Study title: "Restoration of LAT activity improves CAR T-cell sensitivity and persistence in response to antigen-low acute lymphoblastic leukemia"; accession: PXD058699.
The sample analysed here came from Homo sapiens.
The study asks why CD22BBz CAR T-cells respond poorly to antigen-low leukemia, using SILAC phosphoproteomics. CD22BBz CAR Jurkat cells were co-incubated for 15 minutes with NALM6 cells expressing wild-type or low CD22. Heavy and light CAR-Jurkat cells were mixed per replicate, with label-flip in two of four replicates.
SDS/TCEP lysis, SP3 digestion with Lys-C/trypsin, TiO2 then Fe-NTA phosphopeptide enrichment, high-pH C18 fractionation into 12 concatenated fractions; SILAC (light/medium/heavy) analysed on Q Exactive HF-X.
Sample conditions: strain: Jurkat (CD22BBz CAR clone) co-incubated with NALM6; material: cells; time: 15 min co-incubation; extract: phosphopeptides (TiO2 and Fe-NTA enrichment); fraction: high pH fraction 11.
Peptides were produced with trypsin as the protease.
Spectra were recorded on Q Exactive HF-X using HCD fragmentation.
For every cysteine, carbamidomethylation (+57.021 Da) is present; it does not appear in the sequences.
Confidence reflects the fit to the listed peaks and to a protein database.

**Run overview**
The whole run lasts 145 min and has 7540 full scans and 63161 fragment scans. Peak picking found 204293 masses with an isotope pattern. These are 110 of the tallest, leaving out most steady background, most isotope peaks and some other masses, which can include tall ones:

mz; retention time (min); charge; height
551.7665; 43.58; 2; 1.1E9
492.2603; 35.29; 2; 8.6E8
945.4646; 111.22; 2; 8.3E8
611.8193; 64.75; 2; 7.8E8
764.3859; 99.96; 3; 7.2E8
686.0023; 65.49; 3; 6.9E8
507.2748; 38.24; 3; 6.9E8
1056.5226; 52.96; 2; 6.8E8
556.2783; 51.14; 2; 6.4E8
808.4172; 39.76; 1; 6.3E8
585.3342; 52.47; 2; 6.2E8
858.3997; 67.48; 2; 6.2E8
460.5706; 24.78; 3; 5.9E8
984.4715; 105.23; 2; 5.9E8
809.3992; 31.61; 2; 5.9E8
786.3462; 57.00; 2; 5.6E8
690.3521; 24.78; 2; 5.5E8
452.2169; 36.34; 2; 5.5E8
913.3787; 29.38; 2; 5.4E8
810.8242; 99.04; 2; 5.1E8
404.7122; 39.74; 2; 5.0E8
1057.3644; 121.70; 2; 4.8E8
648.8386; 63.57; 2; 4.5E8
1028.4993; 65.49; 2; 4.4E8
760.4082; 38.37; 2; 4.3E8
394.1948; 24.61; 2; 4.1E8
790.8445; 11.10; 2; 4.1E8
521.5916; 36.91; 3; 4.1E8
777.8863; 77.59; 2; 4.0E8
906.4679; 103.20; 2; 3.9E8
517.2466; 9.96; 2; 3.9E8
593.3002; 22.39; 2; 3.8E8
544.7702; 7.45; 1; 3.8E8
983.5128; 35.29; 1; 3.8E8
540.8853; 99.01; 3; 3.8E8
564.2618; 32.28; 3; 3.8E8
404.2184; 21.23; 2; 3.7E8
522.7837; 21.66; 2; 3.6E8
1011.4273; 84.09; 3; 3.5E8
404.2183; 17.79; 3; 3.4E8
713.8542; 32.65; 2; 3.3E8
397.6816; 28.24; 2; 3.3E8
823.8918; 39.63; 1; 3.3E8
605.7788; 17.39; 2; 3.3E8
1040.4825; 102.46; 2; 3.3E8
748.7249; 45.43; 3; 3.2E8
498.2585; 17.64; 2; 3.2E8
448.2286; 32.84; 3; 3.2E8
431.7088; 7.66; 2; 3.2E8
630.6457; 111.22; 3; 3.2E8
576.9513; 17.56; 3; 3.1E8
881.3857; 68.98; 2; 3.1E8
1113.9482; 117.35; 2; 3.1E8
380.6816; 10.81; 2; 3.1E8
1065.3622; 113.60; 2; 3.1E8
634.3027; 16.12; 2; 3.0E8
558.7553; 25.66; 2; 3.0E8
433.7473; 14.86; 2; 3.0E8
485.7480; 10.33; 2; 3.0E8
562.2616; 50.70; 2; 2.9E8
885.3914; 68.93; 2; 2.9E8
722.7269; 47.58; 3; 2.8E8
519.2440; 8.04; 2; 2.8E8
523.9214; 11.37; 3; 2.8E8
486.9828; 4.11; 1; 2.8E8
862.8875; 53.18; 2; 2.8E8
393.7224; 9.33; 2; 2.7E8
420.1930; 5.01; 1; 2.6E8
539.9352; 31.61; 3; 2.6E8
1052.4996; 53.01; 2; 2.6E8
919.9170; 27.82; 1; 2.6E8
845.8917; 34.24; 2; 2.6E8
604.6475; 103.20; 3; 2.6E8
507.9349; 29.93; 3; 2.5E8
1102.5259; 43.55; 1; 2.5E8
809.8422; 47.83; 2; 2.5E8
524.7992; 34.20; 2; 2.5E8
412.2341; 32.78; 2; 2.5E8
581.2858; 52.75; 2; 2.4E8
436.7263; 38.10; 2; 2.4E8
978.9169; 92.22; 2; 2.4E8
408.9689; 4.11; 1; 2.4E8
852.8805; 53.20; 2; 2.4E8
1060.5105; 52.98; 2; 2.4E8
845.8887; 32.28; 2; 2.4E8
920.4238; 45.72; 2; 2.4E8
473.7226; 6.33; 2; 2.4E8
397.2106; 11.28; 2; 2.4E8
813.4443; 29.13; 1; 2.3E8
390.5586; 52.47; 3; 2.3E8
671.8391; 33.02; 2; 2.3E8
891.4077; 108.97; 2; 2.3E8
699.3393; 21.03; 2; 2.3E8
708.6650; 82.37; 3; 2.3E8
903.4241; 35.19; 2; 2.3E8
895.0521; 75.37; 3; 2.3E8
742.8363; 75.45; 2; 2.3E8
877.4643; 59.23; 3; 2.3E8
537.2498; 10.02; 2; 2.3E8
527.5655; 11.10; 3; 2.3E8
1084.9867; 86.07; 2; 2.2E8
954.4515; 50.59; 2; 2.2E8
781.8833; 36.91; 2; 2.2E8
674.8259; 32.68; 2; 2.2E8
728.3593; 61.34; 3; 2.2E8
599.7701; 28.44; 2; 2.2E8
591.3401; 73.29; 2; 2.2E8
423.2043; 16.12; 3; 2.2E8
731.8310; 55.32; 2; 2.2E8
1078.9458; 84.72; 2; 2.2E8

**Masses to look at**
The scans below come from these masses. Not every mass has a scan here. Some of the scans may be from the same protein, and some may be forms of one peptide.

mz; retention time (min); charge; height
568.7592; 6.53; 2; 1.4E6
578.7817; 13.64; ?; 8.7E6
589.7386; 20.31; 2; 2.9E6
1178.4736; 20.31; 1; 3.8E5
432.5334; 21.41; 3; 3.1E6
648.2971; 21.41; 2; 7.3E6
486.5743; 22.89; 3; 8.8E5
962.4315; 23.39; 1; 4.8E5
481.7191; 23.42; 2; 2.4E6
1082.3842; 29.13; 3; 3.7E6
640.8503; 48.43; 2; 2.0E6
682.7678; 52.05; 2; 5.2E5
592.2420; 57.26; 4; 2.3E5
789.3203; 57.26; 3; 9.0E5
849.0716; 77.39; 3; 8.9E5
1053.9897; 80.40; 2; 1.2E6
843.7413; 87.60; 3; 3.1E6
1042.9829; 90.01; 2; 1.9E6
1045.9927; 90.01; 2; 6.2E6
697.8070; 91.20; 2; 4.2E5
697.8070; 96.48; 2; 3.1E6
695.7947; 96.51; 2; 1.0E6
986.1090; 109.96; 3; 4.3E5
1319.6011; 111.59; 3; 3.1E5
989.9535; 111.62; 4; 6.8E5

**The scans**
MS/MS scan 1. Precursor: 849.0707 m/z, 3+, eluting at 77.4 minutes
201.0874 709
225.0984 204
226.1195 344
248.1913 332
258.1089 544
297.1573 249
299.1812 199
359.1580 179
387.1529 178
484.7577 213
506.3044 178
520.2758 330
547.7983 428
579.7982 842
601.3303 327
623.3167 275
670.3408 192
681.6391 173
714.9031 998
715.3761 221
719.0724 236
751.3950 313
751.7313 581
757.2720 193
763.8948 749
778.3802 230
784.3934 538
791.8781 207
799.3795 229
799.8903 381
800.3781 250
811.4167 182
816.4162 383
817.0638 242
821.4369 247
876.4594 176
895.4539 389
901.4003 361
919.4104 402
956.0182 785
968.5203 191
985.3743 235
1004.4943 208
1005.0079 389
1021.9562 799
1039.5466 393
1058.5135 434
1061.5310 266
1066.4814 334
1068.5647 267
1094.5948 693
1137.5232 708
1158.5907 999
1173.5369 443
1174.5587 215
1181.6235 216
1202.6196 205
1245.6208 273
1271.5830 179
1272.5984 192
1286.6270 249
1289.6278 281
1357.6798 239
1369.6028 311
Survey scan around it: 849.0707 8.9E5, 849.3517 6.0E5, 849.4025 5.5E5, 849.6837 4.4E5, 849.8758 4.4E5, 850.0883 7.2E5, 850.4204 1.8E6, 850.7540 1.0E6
Top hit: R[Label:13C(6)]QS[Phospho]FGGSLFAYSPGGAHGM[Oxidation]LSSPK[Label:2H(4)]
P(correct): 70%
Lower-ranked matches: R[Label:13C(6)]QSFGGS[Phospho]LFAYSPGGAHGM[Oxidation]LSSPK[Label:2H(4)] [15%]
Protein: AT-rich interactive domain-containing protein 3A (ARID3A, Q99856)
Assigned peaks (first sequence):
ion	m/z
y(12)	1158.5907
y(12)²⁺	579.7982
b(10)	1137.5232
y(12)-CH4SO	1094.5948
y(12)-CH4SO²⁺	547.7983
b(8)	919.4104
b(10)-H3PO4	1039.5466
precursor-H3PO4³⁺	816.4162
b(8)-H2O	901.4003
b(9)	1066.4814
y(2)	248.1913
b(10)-H3PO4²⁺	520.2758
b(12)-H2O	1369.6028
b(12)-H3PO4	1289.6278
y(13)²⁺	623.3167
y(13)	1245.6208
y(11)	1061.5310
b(8)-H3PO4	821.4369
y(13)-CH4SO	1181.6235
b(9)-H3PO4²⁺	484.7577
b(11)-H3PO4	1202.6196
b(9)-H3PO4	968.5203
y(8)	876.4594

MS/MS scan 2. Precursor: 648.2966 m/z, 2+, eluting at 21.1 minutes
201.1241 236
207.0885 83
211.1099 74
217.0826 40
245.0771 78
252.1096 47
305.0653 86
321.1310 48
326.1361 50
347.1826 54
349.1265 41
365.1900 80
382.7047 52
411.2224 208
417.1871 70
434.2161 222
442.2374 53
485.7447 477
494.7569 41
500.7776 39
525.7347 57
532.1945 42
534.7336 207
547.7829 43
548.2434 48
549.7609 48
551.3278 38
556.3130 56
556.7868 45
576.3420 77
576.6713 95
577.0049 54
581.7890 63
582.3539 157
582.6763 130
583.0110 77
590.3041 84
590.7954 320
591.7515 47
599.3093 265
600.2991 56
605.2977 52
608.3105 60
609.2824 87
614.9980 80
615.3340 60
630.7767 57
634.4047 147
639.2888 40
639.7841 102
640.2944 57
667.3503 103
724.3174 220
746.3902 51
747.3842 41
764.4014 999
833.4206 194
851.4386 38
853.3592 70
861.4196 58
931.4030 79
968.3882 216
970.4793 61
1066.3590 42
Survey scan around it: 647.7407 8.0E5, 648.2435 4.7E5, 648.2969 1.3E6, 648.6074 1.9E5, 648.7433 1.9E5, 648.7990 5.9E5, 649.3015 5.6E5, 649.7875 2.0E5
Top hit: LNHS[Phospho]PPQSSSR[Label:13C(6)]
P(correct): 99%
Lower-ranked matches: none close
Protein: RNA-binding protein 26 (RBM26, Q5T8P6)
Assigned peaks:
ion	m/z
y(7)	764.4014
y(9)-H3PO4²⁺	485.7447
precursor-H3PO4²⁺	599.3093
b(4)-H3PO4	434.2161
y(9)²⁺	534.7336
y(8)-H3PO4	833.4206
y(6)	667.3503
precursor-NH3²⁺	639.7841
int HS[Phospho]	305.0653
b(3)	365.1900
y(8)	931.4030
b(2)-NH3	211.1099
y(9)-H3PO4	970.4793
y(9)-H2O²⁺	525.7347
b(3)-H2O	347.1826
y(4)	442.2374
y(7)²⁺	382.7047
y(7)-H2O	746.3902
y(10)²⁺	591.7515
int NH	252.1096
b(4)	532.1945
y(7)-NH3	747.3842
precursor-H2O²⁺	639.2888

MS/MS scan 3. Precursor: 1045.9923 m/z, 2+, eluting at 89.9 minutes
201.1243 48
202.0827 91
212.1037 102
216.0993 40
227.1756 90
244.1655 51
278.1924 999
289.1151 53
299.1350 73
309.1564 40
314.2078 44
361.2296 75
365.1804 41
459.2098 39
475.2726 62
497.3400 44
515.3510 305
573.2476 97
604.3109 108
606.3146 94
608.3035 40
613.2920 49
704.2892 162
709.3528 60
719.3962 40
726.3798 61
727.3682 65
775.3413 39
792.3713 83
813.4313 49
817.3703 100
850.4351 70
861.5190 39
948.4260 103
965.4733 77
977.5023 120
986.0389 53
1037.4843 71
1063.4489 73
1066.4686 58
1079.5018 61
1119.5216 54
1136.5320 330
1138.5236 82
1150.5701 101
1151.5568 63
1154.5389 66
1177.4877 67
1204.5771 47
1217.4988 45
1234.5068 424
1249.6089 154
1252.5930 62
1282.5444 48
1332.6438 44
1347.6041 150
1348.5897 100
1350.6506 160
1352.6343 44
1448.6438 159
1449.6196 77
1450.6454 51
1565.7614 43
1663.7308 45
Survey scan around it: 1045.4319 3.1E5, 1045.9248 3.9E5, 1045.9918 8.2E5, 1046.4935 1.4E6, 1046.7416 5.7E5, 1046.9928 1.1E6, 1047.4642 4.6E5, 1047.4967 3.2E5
Top hit: LLSNSQTLGNDMLMNT[Phospho]PR[Label:13C(6)]
P(correct): 99%
Lower-ranked matches: none close
Protein: TIMELESS-interacting protein (TIPIN, Q9BVW5)
Assigned peaks:
ion	m/z
y(2)	278.1924
y(10)	1234.5068
y(10)-H3PO4	1136.5320
y(5)	704.2892
y(12)-H3PO4	1350.6506
y(12)	1448.6438
y(11)-H3PO4	1249.6089
y(11)	1347.6041
y(7)	948.4260
y(6)	817.3703
y(4)	573.2476
y(5)-H3PO4	606.3146
int SN	202.0827
b(2)	227.1756
y(8)-H3PO4	965.4733
y(3)-H3PO4	361.2296
y(8)	1063.4489
precursor-NH3²⁺	1037.4843
y(7)-H3PO4	850.4351
y(9)	1177.4877
b(7)-NH3	727.3682
y(4)-H3PO4	475.2726
y(9)-H3PO4	1079.5018
b(7)-H2O	726.3798
int SNS	289.1151
int LS	201.1243
y(10)-NH3	1217.4988
y(14)	1663.7308
b(3)	314.2078
y(14)-H3PO4	1565.7614
int SQ	216.0993
y(6)-H3PO4	719.3962
y(3)	459.2098

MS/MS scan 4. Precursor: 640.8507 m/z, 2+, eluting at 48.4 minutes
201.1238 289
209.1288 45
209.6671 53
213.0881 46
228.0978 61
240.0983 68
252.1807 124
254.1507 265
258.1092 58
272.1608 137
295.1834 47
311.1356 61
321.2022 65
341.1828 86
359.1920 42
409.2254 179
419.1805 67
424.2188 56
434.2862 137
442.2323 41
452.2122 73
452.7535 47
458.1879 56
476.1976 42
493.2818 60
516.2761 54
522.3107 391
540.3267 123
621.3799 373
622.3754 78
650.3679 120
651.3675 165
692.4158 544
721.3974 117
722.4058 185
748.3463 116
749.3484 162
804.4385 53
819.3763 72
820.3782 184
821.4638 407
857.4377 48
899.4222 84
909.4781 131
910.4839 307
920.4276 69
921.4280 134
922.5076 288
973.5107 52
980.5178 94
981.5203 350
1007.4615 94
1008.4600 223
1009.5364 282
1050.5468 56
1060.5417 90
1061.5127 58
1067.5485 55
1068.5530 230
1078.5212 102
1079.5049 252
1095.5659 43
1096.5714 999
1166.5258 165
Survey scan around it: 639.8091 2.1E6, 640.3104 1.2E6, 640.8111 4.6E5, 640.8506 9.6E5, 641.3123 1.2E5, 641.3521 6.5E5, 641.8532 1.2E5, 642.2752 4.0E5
Top hit: AISSTEAVLNNR[Label:13C(6)]
P(correct): 99%
Lower-ranked matches: none close
Protein: RNA-binding protein 26 (RBM26, Q5T8P6) (or a close relative)
Assigned peaks:
ion	m/z
y(10)	1096.5714
y(6)	692.4158
y(7)	821.4638
y(4)	522.3107
y(5)	621.3799
int IS	201.1238
y(8)	922.5076
y(9)	1009.5364
b(3)-H2O	254.1507
y(3)	409.2254
b(3)	272.1608
b(4)-H2O	341.1828
y(7)-NH3	804.4385
y(8)-H2O²⁺	452.7535
y(2)	295.1834
b(4)	359.1920
b(5)-H2O	442.2323

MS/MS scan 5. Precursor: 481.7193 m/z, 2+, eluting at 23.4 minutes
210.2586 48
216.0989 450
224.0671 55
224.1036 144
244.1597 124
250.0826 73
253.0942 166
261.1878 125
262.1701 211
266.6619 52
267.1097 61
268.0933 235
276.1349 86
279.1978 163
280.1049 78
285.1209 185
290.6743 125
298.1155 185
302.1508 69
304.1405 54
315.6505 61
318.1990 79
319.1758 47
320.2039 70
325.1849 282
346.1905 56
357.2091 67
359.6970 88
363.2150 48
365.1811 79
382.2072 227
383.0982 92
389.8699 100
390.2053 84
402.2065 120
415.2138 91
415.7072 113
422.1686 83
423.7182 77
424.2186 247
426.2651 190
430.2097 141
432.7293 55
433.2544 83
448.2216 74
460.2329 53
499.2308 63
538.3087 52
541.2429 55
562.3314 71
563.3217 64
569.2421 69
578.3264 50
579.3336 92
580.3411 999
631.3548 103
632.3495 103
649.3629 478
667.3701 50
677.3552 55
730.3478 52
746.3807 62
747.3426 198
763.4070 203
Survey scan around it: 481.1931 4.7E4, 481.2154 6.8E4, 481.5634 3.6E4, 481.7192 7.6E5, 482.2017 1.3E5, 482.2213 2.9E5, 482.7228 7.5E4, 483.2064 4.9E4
Top hit: TNS[Phospho]PGFQK[Label:2H(4)]
P(correct): 99%
Lower-ranked matches: none close
Protein: RNA-binding protein 26 (RBM26, Q5T8P6)
Assigned peaks:
ion	m/z
y(5)	580.3411
y(6)-H3PO4	649.3629
b(2)	216.0989
y(6)-H3PO4²⁺	325.1849
y(7)-H3PO4²⁺	382.2072
y(2)-NH3	262.1701
y(7)-H3PO4	763.4070
y(6)	747.3426
y(3)	426.2651
b(3)-H3PO4	285.1209
y(2)	279.1978
int PGFQ	430.2097
y(5)²⁺	290.6743
y(2)-H2O	261.1878
b(3)	383.0982
int FQ	276.1349
int PGF	302.1508
precursor-H3PO4²⁺	432.7293

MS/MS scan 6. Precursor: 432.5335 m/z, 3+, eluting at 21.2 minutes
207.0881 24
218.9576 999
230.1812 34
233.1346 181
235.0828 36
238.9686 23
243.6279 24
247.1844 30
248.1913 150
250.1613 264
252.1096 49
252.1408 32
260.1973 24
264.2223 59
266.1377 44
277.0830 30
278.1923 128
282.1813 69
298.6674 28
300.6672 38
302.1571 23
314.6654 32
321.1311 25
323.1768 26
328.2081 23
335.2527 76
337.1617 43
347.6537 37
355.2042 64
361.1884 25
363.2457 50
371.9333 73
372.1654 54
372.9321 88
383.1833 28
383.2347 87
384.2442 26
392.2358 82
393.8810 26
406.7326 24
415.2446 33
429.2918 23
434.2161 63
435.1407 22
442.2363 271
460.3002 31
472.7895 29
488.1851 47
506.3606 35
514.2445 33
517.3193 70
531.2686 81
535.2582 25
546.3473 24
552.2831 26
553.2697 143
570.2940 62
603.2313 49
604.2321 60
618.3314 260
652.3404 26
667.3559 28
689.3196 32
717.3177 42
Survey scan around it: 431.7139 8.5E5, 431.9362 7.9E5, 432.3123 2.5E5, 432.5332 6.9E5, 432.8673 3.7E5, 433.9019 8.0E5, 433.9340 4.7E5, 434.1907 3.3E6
Top hit: LNHS[Phospho]PPQSSSR[Label:13C(6)]
P(correct): 99%
Lower-ranked matches: none close
Protein: RNA-binding protein 26 (RBM26, Q5T8P6)
Assigned peaks:
ion	m/z
y(4)	442.2363
y(2)-H2O	250.1613
y(5)-NH3	553.2697
b(5)-H3PO4	531.2686
y(3)	355.2042
b(4)-H3PO4	434.2161
y(5)	570.2940
b(5)-H3PO4²⁺	266.1377
b(6)-H3PO4²⁺	314.6654
y(6)	667.3559
y(5)-H2O	552.2831

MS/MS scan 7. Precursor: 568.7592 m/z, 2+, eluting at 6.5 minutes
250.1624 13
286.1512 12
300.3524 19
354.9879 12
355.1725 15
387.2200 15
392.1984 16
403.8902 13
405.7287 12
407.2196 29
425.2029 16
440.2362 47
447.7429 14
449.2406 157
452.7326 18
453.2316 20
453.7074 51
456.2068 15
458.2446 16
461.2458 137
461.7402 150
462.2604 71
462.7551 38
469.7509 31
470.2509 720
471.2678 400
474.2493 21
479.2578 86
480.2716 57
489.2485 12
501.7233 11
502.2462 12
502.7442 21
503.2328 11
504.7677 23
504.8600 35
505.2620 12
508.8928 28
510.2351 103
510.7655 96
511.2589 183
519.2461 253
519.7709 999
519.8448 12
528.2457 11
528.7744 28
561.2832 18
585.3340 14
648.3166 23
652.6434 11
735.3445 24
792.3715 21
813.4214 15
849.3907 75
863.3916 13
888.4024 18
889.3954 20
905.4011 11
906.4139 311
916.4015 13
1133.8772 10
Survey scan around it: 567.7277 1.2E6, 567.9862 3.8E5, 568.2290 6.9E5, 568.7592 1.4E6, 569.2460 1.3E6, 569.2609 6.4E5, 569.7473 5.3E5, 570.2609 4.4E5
Top hit: GGGGGGGSSSNAGGR isolated at M+2
P(correct): 90%
Lower-ranked matches: none close
Protein: AT-rich interactive domain-containing protein 3A (ARID3A, Q99856)
Assigned peaks:
ion	m/z
y(11)	906.4139
y(10)	849.3907
y(11)²⁺	453.7074
y(8)	735.3445
y(7)	648.3166
y(9)	792.3715
y(5)	474.2493
y(11)-NH3	889.3954
y(6)	561.2832
y(11)-H2O	888.4024
y(10)²⁺	425.2029
y(13)-H2O²⁺	501.7233

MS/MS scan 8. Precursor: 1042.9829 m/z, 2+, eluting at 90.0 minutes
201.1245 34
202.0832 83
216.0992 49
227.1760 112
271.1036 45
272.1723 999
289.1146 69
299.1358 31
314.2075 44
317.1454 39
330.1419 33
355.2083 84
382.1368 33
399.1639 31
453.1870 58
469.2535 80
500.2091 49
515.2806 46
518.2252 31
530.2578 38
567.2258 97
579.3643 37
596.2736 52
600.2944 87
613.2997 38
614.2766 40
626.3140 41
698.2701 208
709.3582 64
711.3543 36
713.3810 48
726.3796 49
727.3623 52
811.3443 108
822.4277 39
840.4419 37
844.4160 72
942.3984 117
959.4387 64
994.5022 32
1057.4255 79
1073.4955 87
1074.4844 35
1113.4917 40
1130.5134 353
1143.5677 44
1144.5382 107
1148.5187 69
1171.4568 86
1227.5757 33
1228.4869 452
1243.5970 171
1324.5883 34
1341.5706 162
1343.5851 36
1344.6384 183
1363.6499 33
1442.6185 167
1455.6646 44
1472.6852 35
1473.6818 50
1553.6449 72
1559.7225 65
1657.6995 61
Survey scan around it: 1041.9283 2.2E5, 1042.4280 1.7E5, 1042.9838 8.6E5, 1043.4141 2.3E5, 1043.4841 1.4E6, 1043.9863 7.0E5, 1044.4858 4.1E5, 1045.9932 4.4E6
Compared with scan 3, this peptide measures about 6.02 Da lighter. Recurring here: scan 3's b(2) and b(3). Moved by the same mass: that scan's y(2) to 272.1723, y(3) to 453.1870, y(4) to 567.2258, y(5) to 698.2701, y(7) to 942.3984.
Top hit: LLSNSQTLGNDMLMNT[Phospho]PR
P(correct): 99%
Lower-ranked matches: none close
Protein: TIMELESS-interacting protein (TIPIN, Q9BVW5)
Assigned peaks:
ion	m/z
y(2)	272.1723
y(10)	1228.4869
y(10)-H3PO4	1130.5134
y(5)	698.2701
y(12)-H3PO4	1344.6384
y(11)-H3PO4	1243.5970
y(12)	1442.6185
y(11)	1341.5706
y(7)	942.3984
b(2)	227.1760
y(4)	567.2258
y(5)-H3PO4	600.2944
y(9)-H3PO4	1073.4955
y(9)	1171.4568
y(3)-H3PO4	355.2083
int SN	202.0832
y(4)-H3PO4	469.2535
y(8)	1057.4255
y(13)-NH3	1553.6449
y(7)-H3PO4	844.4160
int SNS	289.1146
y(14)-H3PO4	1559.7225
y(8)-H3PO4	959.4387
y(14)	1657.6995
y(3)	453.1870
b(7)-NH3	727.3623
y(13)-H3PO4 M+1	1473.6818
b(7)-H2O	726.3796
int SQ	216.0992
y(6)-H3PO4	713.3810
b(5)	515.2806
int SNS-H2O	271.1036
b(3)	314.2075
b(11)	1143.5677
b(6)-NH3	626.3140
int SQT	317.1454
b(8)-NH3	840.4419
y(13)-H3PO4	1472.6852
int LS	201.1245
int NSQ	330.1419
int SQT-H2O	299.1358

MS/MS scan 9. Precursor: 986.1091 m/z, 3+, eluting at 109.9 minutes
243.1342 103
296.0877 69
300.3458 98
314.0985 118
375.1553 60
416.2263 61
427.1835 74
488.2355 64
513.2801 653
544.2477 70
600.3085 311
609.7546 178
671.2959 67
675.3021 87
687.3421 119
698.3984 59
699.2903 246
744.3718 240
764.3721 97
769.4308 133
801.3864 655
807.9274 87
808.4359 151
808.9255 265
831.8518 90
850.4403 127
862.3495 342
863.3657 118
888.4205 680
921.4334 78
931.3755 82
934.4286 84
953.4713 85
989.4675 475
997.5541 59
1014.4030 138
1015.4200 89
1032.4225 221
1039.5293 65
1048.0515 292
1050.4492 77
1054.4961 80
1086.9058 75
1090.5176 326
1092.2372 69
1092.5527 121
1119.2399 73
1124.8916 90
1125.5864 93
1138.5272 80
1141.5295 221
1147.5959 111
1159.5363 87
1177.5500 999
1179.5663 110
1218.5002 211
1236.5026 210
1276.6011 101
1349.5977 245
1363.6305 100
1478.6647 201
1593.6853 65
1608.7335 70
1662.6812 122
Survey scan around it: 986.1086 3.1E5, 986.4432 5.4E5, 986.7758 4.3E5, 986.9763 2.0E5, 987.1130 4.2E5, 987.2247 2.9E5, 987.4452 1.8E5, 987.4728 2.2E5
Top hit: RDS[Phospho]FIYSTWLEDSVSTTSGGSSPGPSR
P(correct): 99%
Lower-ranked matches: none close
Protein: Rap1 GTPase-activating protein 1 (RAP1GAP, P47736)
Assigned peaks:
ion	m/z
y(13)	1177.5500
y(10)	888.4205
y(9)	801.3864
y(5)	513.2801
y(11)	989.4675
b(6)	862.3495
y(12)	1090.5176
y(6)	600.3085
b(5)	699.2903
b(10)	1349.5977
y(8)	744.3718
b(8)-H2O	1032.4225
b(9)-H2O	1218.5002
b(9)	1236.5026
b(11)	1478.6647
b(9)-H2O²⁺	609.7546
b(13)-H2O	1662.6812
y(7)	687.3421
int LE	243.1342
y(14)	1276.6011
y(15)	1363.6305
b(6)-H3PO4	764.3721
b(13)-H2O²⁺	831.8518
y(13)-H2O	1159.5363
b(10)²⁺	675.3021
b(7)-H2O	931.3755
b(9)-H3PO4	1138.5272
b(8)	1050.4492
a(5)	671.2959
b(12)	1593.6853
y(4)	416.2263

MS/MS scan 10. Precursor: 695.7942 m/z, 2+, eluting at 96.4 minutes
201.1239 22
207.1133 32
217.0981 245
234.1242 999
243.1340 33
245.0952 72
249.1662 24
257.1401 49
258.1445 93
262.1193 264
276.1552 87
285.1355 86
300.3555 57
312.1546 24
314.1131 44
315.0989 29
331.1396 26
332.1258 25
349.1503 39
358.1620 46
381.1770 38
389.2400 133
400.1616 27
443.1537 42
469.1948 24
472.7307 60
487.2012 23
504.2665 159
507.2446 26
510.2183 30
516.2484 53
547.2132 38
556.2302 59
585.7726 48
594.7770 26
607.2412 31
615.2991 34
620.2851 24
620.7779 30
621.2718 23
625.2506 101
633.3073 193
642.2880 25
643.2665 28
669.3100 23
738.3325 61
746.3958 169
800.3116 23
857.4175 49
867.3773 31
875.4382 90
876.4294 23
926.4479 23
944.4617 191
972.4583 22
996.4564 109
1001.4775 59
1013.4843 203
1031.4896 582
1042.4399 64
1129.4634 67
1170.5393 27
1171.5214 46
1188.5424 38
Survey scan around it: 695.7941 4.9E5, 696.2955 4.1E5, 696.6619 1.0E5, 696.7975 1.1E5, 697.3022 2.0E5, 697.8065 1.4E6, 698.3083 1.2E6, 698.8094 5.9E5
Top hit: NFSS[Phospho]EIEDLEK
P(correct): 99%
Lower-ranked matches: none close
Protein: Mesoderm induction early response protein 3 (MIER3, Q7Z3K6)
Assigned peaks:
ion	m/z
a(2)	234.1242
y(9)-H3PO4	1031.4896
b(2)	262.1193
y(5)	633.3073
y(8)-H3PO4	944.4617
y(6)	746.3958
y(4)	504.2665
y(3)	389.2400
y(2)-H2O	258.1445
y(7)	875.4382
y(2)	276.1552
b(2)-NH3	245.0952
y(9)	1129.4634
y(8)	1042.4399
y(8)-H3PO4²⁺	472.7307
y(9)-H2O²⁺	556.2302
y(9)-H3PO4²⁺	516.2484
y(7)-H2O	857.4175
int IED	358.1620
b(3)	349.1503
b(5)-H3PO4	547.2132
y(5)-H2O	615.2991
int EI	243.1340
b(3)-H2O	331.1396
b(3)-NH3	332.1258
int EIED	487.2012

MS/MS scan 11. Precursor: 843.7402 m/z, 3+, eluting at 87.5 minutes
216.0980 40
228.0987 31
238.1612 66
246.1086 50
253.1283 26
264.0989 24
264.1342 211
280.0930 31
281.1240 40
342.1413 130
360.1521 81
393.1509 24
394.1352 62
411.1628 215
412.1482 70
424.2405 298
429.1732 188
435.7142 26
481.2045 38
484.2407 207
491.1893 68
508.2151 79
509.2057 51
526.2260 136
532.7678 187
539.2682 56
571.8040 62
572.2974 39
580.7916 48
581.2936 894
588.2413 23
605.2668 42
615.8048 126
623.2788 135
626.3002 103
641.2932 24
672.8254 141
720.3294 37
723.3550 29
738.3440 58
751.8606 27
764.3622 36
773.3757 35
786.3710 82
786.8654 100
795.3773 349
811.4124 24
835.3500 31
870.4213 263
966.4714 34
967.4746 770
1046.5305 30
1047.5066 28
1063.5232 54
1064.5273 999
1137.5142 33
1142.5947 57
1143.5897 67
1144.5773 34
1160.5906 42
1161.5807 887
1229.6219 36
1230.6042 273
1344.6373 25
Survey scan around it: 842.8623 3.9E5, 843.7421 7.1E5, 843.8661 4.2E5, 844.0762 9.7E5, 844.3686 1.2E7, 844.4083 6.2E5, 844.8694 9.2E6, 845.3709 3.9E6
Top hit: unassigned

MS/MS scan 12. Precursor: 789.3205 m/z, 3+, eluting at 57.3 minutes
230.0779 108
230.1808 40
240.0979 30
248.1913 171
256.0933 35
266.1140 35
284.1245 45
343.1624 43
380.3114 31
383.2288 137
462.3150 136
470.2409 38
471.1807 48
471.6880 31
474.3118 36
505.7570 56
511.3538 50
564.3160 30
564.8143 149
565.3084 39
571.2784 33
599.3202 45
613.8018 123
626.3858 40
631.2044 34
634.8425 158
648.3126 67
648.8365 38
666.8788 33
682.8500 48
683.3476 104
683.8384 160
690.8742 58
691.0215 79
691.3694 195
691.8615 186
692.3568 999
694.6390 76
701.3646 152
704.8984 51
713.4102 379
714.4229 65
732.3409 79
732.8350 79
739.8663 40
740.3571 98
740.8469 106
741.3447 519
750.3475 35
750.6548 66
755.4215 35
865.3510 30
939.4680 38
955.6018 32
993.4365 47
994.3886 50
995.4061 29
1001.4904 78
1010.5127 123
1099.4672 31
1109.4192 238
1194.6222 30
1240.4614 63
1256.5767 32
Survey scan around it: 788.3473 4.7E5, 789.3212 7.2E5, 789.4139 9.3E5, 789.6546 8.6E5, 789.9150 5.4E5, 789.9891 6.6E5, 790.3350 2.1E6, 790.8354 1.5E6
Top hit: EGPGEEHFEDMAS[Phospho]DEDMK[Label:2H(4)]PK[Label:2H(4)]
P(correct): 99%
Lower-ranked matches: none close
Protein: AT-rich interactive domain-containing protein 3A (ARID3A, Q99856)
Assigned peaks:
ion	m/z
b(10)-H2O	1109.4192
y(2)	248.1913
y(9)-H3PO4	1010.5127
b(11)-H2O	1240.4614
y(9)-H3PO4²⁺	505.7570
y(4)	511.3538
b(9)-H2O	994.3886
b(3)	284.1245
y(2)-H2O	230.1808
y(5)	626.3858
y(8)-H3PO4	939.4680
y(8)-H3PO4²⁺	470.2409
y(6)	755.4215
b(3)-H2O	266.1140
y(10)-H3PO4²⁺	571.2784
y(11)-H3PO4	1256.5767
y(3)	380.3114
b(8)-H2O	865.3510

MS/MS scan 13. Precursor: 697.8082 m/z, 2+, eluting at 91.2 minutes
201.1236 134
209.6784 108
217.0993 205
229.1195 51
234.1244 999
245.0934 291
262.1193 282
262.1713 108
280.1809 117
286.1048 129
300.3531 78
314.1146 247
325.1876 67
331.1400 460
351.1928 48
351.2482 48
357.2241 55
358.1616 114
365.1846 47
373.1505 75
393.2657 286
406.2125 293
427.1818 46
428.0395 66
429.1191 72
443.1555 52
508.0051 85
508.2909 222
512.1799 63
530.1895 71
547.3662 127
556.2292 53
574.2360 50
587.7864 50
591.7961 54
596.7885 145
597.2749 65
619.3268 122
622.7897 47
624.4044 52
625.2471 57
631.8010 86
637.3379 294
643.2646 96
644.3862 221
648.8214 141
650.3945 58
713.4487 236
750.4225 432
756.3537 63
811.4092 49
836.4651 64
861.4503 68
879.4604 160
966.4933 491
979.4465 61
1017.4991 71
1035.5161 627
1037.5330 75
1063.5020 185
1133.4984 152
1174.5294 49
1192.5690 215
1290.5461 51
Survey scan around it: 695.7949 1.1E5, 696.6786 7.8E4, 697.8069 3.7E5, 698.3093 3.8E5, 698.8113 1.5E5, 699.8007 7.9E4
Relative to scan 10, the neutral mass is about 4.03 Da heavier. The peaks in common include scan 10's b(2). Moved by the same mass: scan 10's y(2) to 280.1809, y(3) to 393.2657, y(4) to 508.2909, y(5) to 637.3379, y(6) to 750.4225.
Top hit: NFS[Phospho]SEIEDLEK[Label:2H(4)]
P(correct): 99%
Lower-ranked matches: none close
Protein: Mesoderm induction early response protein 3 (MIER3, Q7Z3K6)
Assigned peaks:
ion	m/z
a(2)	234.1244
y(9)-H3PO4	1035.5161
y(8)	966.4933
b(3)-H3PO4	331.1400
y(6)	750.4225
y(5)	637.3379
b(2)-NH3	245.0934
y(3)	393.2657
b(2)	262.1193
y(4)	508.2909
y(7)	879.4604
y(9)	1133.4984
precursor-H3PO4²⁺	648.8214
int DL-CO	201.1236
y(5)-H2O	619.3268
y(2)	280.1809
int IED	358.1616
y(2)-H2O	262.1713
b(3)	429.1191
y(7)-H2O	861.4503
y(10)-H3PO4²⁺	591.7961
int DL	229.1195

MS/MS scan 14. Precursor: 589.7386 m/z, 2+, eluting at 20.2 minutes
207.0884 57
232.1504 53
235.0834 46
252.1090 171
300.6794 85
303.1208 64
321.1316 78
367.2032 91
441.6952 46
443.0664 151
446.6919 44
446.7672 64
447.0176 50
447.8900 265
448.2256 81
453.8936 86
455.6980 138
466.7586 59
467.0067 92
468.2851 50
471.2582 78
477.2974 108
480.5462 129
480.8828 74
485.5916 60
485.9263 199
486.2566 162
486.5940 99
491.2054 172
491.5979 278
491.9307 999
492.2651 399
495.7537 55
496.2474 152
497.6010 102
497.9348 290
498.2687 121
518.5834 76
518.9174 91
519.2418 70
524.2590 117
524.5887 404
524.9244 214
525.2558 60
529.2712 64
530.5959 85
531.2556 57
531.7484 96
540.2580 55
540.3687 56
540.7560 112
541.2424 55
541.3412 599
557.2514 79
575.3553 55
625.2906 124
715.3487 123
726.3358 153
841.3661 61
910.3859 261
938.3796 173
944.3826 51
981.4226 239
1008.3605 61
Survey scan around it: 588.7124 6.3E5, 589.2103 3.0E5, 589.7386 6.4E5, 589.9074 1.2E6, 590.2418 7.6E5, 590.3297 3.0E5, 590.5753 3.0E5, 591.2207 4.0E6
Top hit: VAS[Phospho]DTEEADR[Label:13C(6)]
P(correct): 99%
Lower-ranked matches: none close
Protein: Arginine-glutamic acid dipeptide repeats protein (RERE, Q9P2R6)
Assigned peaks:
ion	m/z
y(8)-H3PO4	910.3859
y(9)-H3PO4	981.4226
y(6)	726.3358
y(4)	496.2474
y(8)-H3PO4²⁺	455.6980
y(5)	625.2906
precursor-H3PO4²⁺	540.7560
y(3)	367.2032
y(7)	841.3661
y(8)	1008.3605

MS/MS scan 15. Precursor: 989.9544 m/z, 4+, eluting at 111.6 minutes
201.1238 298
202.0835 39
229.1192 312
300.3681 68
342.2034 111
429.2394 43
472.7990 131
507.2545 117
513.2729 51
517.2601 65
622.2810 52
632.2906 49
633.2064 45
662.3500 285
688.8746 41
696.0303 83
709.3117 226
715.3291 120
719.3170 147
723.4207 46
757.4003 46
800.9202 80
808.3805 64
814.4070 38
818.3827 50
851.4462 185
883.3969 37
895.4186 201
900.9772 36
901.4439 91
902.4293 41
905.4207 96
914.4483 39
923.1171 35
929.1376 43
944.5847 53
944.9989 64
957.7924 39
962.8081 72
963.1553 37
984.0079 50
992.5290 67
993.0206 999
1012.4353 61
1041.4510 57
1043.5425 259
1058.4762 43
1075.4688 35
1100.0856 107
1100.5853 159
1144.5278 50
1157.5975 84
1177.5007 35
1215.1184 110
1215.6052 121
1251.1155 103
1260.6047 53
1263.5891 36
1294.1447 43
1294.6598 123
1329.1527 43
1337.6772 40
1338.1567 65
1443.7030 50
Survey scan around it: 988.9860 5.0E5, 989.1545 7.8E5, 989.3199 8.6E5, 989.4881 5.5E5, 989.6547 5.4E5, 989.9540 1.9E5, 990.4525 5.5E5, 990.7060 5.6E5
Top hit: DLLSGDDEETQS[Phospho]SADDLTPSVTSHETSDFFPR[Label:13C(6)]PLR[Label:13C(6)]
P(correct): 35%
Lower-ranked matches: DLLSGDDEET[Phospho]QSSADDLTPSVTSHETSDFFPR[Label:13C(6)]PLR[Label:13C(6)] [30%]; DLLS[Phospho]GDDEETQSSADDLTPSVTSHETSDFFPR[Label:13C(6)]PLR[Label:13C(6)] [20%]
Protein: Mesoderm induction early response protein 3 (MIER3, Q7Z3K6)
Assigned peaks (first sequence):
ion	m/z
y(17)²⁺	993.0206
b(2)	229.1192
a(2)	201.1238
y(17)³⁺	662.3500
y(18)²⁺	1043.5425
y(14)²⁺	851.4462
y(19)²⁺ M+1	1100.5853
y(7)²⁺	472.7990
b(3)	342.2034
y(21)²⁺	1215.1184
y(19)²⁺	1100.0856
y(20)²⁺	1157.5975
y(18)³⁺	696.0303
y(13)²⁺	800.9202
y(7)	944.5847
y(17)-H2O²⁺	984.0079
y(12)²⁺	757.4003
y(23)²⁺	1294.1447
b(4)	429.2394
y(11)²⁺	688.8746
y(15)²⁺	900.9772

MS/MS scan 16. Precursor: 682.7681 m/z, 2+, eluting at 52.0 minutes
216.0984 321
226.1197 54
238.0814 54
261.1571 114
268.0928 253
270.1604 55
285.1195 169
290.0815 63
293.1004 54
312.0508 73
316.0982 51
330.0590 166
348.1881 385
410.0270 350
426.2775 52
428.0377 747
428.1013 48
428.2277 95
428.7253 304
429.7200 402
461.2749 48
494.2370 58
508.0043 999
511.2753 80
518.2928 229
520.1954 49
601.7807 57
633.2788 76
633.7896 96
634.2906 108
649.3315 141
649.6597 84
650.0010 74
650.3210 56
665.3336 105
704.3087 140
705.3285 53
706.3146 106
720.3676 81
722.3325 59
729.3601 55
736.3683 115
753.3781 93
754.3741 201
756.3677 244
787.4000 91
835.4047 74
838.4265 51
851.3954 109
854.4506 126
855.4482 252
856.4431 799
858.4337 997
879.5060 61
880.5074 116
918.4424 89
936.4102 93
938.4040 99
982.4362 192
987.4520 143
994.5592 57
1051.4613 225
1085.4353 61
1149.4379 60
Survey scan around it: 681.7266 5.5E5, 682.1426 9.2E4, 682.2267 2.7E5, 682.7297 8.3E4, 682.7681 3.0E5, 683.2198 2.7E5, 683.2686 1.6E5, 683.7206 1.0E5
Top hit: SQS[Phospho]MDAM[Oxidation]GLSNK
P(correct): 90%
Lower-ranked matches: SQS[Phospho]M[Oxidation]DAMGLSNK [5%]
Protein: Rap1 GTPase-activating protein 1 (RAP1GAP, P47736)
Assigned peaks (first sequence):
ion	m/z
y(3)	348.1881
b(2)	216.0984
y(5)	518.2928
y(10)-H3PO4	1051.4613
y(9)	982.4362
b(3)-H3PO4	285.1195
y(7)	736.3683
y(2)	261.1571
y(8)	851.3954
y(6)	665.3336
y(8)-CH4SO	787.4000
y(9)-CH4SO	918.4424
y(10)-CH4SO	1085.4353
y(10)	1149.4379
y(4)	461.2749

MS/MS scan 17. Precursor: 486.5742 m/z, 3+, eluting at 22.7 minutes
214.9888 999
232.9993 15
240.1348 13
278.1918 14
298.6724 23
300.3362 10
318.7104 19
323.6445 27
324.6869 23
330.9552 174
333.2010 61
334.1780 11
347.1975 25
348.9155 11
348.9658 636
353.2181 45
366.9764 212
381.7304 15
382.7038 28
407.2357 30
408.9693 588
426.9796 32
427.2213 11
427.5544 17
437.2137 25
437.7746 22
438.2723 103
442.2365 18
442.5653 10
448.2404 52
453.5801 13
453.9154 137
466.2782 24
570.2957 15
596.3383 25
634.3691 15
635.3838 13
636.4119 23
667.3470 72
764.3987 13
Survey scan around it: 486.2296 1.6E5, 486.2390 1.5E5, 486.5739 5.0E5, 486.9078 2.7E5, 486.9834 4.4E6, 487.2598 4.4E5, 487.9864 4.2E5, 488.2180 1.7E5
Against scan 6, the neutral mass is about 162.12 Da heavier. Recurring here: that scan's y(4), y(5) and y(6).
Top hit: R[Label:13C(6)]LNHS[Phospho]PPQSSSR[Label:13C(6)]
P(correct): 75%
Lower-ranked matches: none close
Protein: RNA-binding protein 26 (RBM26, Q5T8P6), if the peptide is right
Assigned peaks:
ion	m/z
precursor-H3PO4³⁺	453.9154
y(6)	667.3470
y(7)²⁺	382.7038
b(5)-H3PO4	596.3383
b(6)-H3PO4²⁺	347.1975
b(5)-H3PO4²⁺	298.6724
y(4)	442.2365
y(5)	570.2957
y(7)	764.3987
y(6)²⁺	334.1780

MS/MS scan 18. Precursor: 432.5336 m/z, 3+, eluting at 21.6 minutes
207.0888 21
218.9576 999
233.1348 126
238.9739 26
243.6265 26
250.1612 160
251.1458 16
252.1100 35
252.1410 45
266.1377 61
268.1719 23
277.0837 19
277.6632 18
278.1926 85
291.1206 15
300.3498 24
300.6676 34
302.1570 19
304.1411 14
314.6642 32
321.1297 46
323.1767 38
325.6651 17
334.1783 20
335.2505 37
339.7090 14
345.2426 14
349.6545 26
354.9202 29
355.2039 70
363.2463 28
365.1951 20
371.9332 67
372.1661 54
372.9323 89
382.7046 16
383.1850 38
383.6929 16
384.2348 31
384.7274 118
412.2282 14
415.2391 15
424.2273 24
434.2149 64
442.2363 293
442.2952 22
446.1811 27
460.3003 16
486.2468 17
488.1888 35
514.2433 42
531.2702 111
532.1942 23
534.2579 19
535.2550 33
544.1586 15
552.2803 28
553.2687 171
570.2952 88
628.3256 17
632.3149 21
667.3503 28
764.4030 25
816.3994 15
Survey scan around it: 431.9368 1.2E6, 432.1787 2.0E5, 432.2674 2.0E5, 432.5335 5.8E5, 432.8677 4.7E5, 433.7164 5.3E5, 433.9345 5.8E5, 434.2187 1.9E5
The same precursor as scan 6 and at about the same time. Recurring here: that scan's y(3), y(4), y(5) and y(6).
Top hit: LNHS[Phospho]PPQSSSR[Label:13C(6)]
P(correct): 99%
Lower-ranked matches: none close
Protein: RNA-binding protein 26 (RBM26, Q5T8P6)
Assigned peaks:
ion	m/z
y(4)	442.2363
y(5)-NH3	553.2687
y(2)-H2O	250.1612
b(5)-H3PO4	531.2702
y(5)	570.2952
y(3)	355.2039
b(4)-H3PO4	434.2149
b(5)-H3PO4²⁺	266.1377
b(6)-H3PO4²⁺	314.6642
y(6)	667.3503
y(5)-H2O	552.2803
y(7)	764.4030
y(4)-H2O	424.2273
y(2)	268.1719
b(4)	532.1942
y(6)²⁺	334.1783
b(3)	365.1951
y(6)-NH3²⁺	325.6651
b(6)-H3PO4	628.3256
y(7)²⁺	382.7046
y(2)-NH3	251.1458

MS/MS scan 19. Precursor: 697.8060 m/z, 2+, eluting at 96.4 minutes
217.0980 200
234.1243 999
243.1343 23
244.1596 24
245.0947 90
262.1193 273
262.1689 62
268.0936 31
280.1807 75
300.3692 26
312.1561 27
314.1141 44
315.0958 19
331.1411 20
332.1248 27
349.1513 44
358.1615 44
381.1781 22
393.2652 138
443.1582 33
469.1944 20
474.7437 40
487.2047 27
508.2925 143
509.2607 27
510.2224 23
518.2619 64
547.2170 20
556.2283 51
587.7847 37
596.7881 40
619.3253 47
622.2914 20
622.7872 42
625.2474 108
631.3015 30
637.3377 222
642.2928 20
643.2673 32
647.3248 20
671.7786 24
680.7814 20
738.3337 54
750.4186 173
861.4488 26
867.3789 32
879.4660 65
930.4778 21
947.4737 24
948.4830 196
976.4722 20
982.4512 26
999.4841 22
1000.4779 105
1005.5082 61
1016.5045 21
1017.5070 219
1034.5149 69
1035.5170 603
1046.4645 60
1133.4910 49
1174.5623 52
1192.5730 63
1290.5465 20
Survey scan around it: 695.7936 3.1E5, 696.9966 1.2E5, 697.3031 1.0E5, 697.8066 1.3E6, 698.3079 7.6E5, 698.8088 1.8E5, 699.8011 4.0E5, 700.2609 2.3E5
Same precursor as scan 13, but 5 min later. A modification may sit on another residue here, which would move the fragments between the two sites. Recurring here: scan 13's b(2), y(2), y(3), y(4), y(5), y(6), y(7) and y(9).
Top hit: NFSS[Phospho]EIEDLEK[Label:2H(4)]
P(correct): 99%
Lower-ranked matches: none close
Protein: Mesoderm induction early response protein 3 (MIER3, Q7Z3K6)
Assigned peaks:
ion	m/z
a(2)	234.1243
y(9)-H3PO4	1035.5170
b(2)	262.1193
y(5)	637.3377
y(8)-H3PO4	948.4830
y(6)	750.4186
y(4)	508.2925
y(3)	393.2652
b(2)-NH3	245.0947
y(2)	280.1807
y(7)	879.4660
y(9)-H3PO4²⁺	518.2619
y(2)-H2O	262.1689
y(8)	1046.4645
y(9)	1133.4910
y(5)-H2O	619.3253
int IED	358.1615
b(3)	349.1513
y(8)-H3PO4²⁺	474.7437
int EIED	487.2047
b(3)-NH3	332.1248
y(7)-H2O	861.4488
int EI	243.1343
b(5)-H3PO4	547.2170
b(3)-H2O	331.1411

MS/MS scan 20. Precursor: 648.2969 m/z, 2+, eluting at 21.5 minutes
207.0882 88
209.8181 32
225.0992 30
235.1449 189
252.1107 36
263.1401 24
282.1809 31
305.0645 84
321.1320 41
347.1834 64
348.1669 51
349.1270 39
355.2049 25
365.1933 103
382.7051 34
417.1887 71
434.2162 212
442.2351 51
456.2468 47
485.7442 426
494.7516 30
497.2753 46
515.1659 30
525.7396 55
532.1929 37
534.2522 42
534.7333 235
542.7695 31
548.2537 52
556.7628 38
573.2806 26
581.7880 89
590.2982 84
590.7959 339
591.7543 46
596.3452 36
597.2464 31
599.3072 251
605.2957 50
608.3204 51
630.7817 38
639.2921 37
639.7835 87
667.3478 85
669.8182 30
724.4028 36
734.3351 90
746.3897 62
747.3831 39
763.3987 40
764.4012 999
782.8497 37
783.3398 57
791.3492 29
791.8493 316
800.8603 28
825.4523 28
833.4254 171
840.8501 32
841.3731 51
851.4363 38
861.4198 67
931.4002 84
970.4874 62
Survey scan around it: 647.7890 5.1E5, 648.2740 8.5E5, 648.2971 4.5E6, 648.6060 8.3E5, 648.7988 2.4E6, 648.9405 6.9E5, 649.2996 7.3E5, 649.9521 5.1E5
The same neutral mass as scan 18, in a different charge state and at about the same time. The peaks in common include that scan's b(3), b(4), y(3), y(4), y(6), y(7) and y(7)²⁺.
Top hit: LNHS[Phospho]PPQSSSR[Label:13C(6)]
P(correct): 99%
Lower-ranked matches: none close
Protein: RNA-binding protein 26 (RBM26, Q5T8P6)
Assigned peaks:
ion	m/z
y(7)	764.4012
y(9)-H3PO4²⁺	485.7442
precursor-H3PO4²⁺	599.3072
y(9)²⁺	534.7333
b(4)-H3PO4	434.2162
y(8)-H3PO4	833.4254
b(3)	365.1933
precursor-NH3²⁺	639.7835
y(6)	667.3478
int HS[Phospho]	305.0645
y(8)	931.4002
b(3)-H2O	347.1834
y(9)-H3PO4	970.4874
y(7)-H2O	746.3897
y(4)	442.2351
b(3)-NH3	348.1669
y(10)²⁺	591.7543
precursor-H2O²⁺	639.2921
b(4)	532.1929
int NH	252.1107
y(7)²⁺	382.7051
y(10)-H3PO4²⁺	542.7695
b(4)-NH3	515.1659
y(3)	355.2049

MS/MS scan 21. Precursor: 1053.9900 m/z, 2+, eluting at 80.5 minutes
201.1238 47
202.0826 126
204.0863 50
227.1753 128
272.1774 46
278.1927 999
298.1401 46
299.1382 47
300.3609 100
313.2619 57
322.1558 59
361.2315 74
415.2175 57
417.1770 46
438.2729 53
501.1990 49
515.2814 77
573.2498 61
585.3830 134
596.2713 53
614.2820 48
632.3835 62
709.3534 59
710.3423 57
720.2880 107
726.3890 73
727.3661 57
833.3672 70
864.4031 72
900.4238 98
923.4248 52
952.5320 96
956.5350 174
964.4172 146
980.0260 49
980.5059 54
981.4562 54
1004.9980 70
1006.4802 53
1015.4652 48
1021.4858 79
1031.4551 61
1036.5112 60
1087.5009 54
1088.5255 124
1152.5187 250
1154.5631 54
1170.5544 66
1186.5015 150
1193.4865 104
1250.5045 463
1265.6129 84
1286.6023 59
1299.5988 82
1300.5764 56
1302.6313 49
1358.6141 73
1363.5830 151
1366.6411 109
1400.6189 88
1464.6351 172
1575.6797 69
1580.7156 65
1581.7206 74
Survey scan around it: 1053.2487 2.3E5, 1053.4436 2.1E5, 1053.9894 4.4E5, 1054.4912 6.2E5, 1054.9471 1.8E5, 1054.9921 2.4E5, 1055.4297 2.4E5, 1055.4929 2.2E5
Against scan 3, this peptide measures about 16.00 Da heavier. Recurring here: scan 3's b(2), y(2) and y(4). Moved by the same mass: scan 3's y(5) to 720.2880, y(6) to 833.3672, y(7) to 964.4172, y(9) to 1193.4865, y(10) to 1250.5045.
Top hit: LLSNSQTLGNDMLM[Oxidation]NT[Phospho]PR[Label:13C(6)]
P(correct): 98%
Lower-ranked matches: none close
Protein: TIMELESS-interacting protein (TIPIN, Q9BVW5)
Assigned peaks:
ion	m/z
y(2)	278.1927
y(10)	1250.5045
y(10)-H3PO4	1152.5187
y(12)	1464.6351
y(11)	1363.5830
y(10)-CH4SO	1186.5015
y(7)	964.4172
b(2)	227.1753
int SN	202.0826
y(12)-H3PO4	1366.6411
y(5)	720.2880
y(9)	1193.4865
y(11)-H3PO4	1265.6129
b(5)	515.2814
y(14)-H3PO4	1581.7206
y(3)-H3PO4	361.2315
b(7)-H2O	726.3890
y(6)	833.3672
precursor-H3PO4²⁺	1004.9980
y(13)-NH3	1575.6797
y(4)	573.2498
b(7)-NH3	727.3661
y(8)-H3PO4	981.4562
int LS	201.1238
int SNSQ	417.1770

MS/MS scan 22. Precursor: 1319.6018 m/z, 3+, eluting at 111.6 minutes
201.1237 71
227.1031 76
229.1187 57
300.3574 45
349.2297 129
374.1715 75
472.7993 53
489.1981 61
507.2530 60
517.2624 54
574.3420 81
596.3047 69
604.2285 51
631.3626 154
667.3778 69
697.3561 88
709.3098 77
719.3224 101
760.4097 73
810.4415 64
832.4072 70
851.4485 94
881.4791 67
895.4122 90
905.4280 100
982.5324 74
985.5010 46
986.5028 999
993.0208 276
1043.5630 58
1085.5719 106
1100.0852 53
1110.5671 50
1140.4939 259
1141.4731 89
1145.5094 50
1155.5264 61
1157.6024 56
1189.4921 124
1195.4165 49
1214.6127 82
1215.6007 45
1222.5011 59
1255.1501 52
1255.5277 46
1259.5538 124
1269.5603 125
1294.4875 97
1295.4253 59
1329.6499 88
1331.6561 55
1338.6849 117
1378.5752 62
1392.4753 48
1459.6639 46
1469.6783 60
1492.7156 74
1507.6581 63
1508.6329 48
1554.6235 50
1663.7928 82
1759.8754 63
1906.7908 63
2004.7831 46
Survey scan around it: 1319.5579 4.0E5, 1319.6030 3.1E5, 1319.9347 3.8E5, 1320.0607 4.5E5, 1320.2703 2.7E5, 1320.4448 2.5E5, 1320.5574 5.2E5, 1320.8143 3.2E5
Top hit: DLLS[Phospho]GDDEETQSSADDLTPSVTSHETSDFFPR[Label:13C(6)]PLR[Label:13C(6)]
P(correct): 35%
Lower-ranked matches: DLLSGDDEETQS[Phospho]SADDLTPSVTSHETSDFFPR[Label:13C(6)]PLR[Label:13C(6)] [10%]; DLLSGDDEETQSS[Phospho]ADDLTPSVTSHETSDFFPR[Label:13C(6)]PLR[Label:13C(6)] [5%]; DLLSGDDEET[Phospho]QSSADDLTPSVTSHETSDFFPR[Label:13C(6)]PLR[Label:13C(6)] [5%]
Protein: Mesoderm induction early response protein 3 (MIER3, Q7Z3K6), if the peptide is right
Assigned peaks (first sequence):
ion	m/z
y(17)²⁺	993.0208
y(14)²⁺	851.4485
a(2)	201.1237
b(2)	229.1187
y(20)²⁺	1157.6024
y(7)²⁺	472.7993
y(19)²⁺	1100.0852

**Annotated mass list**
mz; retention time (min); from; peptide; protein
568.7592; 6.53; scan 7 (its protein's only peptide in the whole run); GGGGGGGSSSNAGGR isolated at M+2; ARID3A (rests on one peptide)
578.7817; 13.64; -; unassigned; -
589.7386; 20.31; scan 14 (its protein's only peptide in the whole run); VAS[Phospho]DTEEADR[Label:13C(6)]; RERE (rests on one peptide)
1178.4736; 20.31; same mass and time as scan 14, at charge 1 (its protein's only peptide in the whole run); VAS[Phospho]DTEEADR[Label:13C(6)]; RERE (rests on one peptide)
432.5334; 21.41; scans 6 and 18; LNHS[Phospho]PPQSSSR[Label:13C(6)]; RBM26
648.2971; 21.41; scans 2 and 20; LNHS[Phospho]PPQSSSR[Label:13C(6)]; RBM26
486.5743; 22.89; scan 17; R[Label:13C(6)]LNHS[Phospho]PPQSSSR[Label:13C(6)] (uncertain); RBM26, if the peptide is right
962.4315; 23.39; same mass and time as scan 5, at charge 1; TNS[Phospho]PGFQK[Label:2H(4)]; RBM26
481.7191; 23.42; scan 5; TNS[Phospho]PGFQK[Label:2H(4)]; RBM26
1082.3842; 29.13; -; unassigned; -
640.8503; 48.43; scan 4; AISSTEAVLNNR[Label:13C(6)]; RBM26 (or a close relative)
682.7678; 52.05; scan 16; SQS[Phospho]MDAM[Oxidation]GLSNK (site uncertain); RAP1GAP
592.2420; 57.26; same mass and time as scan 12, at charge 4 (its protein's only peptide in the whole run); EGPGEEHFEDMAS[Phospho]DEDMK[Label:2H(4)]PK[Label:2H(4)]; ARID3A (rests on one peptide)
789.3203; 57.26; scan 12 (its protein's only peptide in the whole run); EGPGEEHFEDMAS[Phospho]DEDMK[Label:2H(4)]PK[Label:2H(4)]; ARID3A (rests on one peptide)
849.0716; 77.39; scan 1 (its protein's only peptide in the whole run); R[Label:13C(6)]QS[Phospho]FGGSLFAYSPGGAHGM[Oxidation]LSSPK[Label:2H(4)] (site uncertain); ARID3A (rests on one peptide)
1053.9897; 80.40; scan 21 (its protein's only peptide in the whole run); LLSNSQTLGNDMLM[Oxidation]NT[Phospho]PR[Label:13C(6)]; TIPIN (rests on one peptide)
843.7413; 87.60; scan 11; unassigned; -
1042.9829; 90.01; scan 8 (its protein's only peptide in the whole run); LLSNSQTLGNDMLMNT[Phospho]PR; TIPIN (rests on one peptide)
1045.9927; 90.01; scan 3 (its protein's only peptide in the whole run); LLSNSQTLGNDMLMNT[Phospho]PR[Label:13C(6)]; TIPIN (rests on one peptide)
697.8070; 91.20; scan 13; NFS[Phospho]SEIEDLEK[Label:2H(4)]; MIER3
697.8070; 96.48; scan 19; NFSS[Phospho]EIEDLEK[Label:2H(4)]; MIER3
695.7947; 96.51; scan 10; NFSS[Phospho]EIEDLEK; MIER3
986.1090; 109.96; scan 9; RDS[Phospho]FIYSTWLEDSVSTTSGGSSPGPSR; RAP1GAP
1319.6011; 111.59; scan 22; DLLS[Phospho]GDDEETQSSADDLTPSVTSHETSDFFPR[Label:13C(6)]PLR[Label:13C(6)] (only a guess); MIER3, if the peptide is right
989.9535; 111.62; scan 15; DLLSGDDEETQS[Phospho]SADDLTPSVTSHETSDFFPR[Label:13C(6)]PLR[Label:13C(6)] (site uncertain); MIER3

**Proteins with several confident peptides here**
- Scans 1, 7 and 12: 3 peptides of AT-rich interactive domain-containing protein 3A (ARID3A, Q99856). These scans cover residues 107-126, 351-374 and 550-564 of its 593 residues.
- Scans 2, 4, 5, 6, 18 and 20: 3 peptides of RNA-binding protein 26 (RBM26, Q5T8P6). These scans cover residues 124-134, 516-523 and 586-597 of its 1007 residues. 1 of the peptides could also come from a close relative. Scan 17 may belong here too.
- Scans 9 and 16: 2 peptides of Rap1 GTPase-activating protein 1 (RAP1GAP, P47736). These scans cover residues 439-450 and 604-630 of its 663 residues.
- Scans 10, 13, 15 and 19: 2 peptides of Mesoderm induction early response protein 3 (MIER3, Q7Z3K6). These scans cover residues 50-60 and 111-145 of its 550 residues. Scan 22 may belong here too.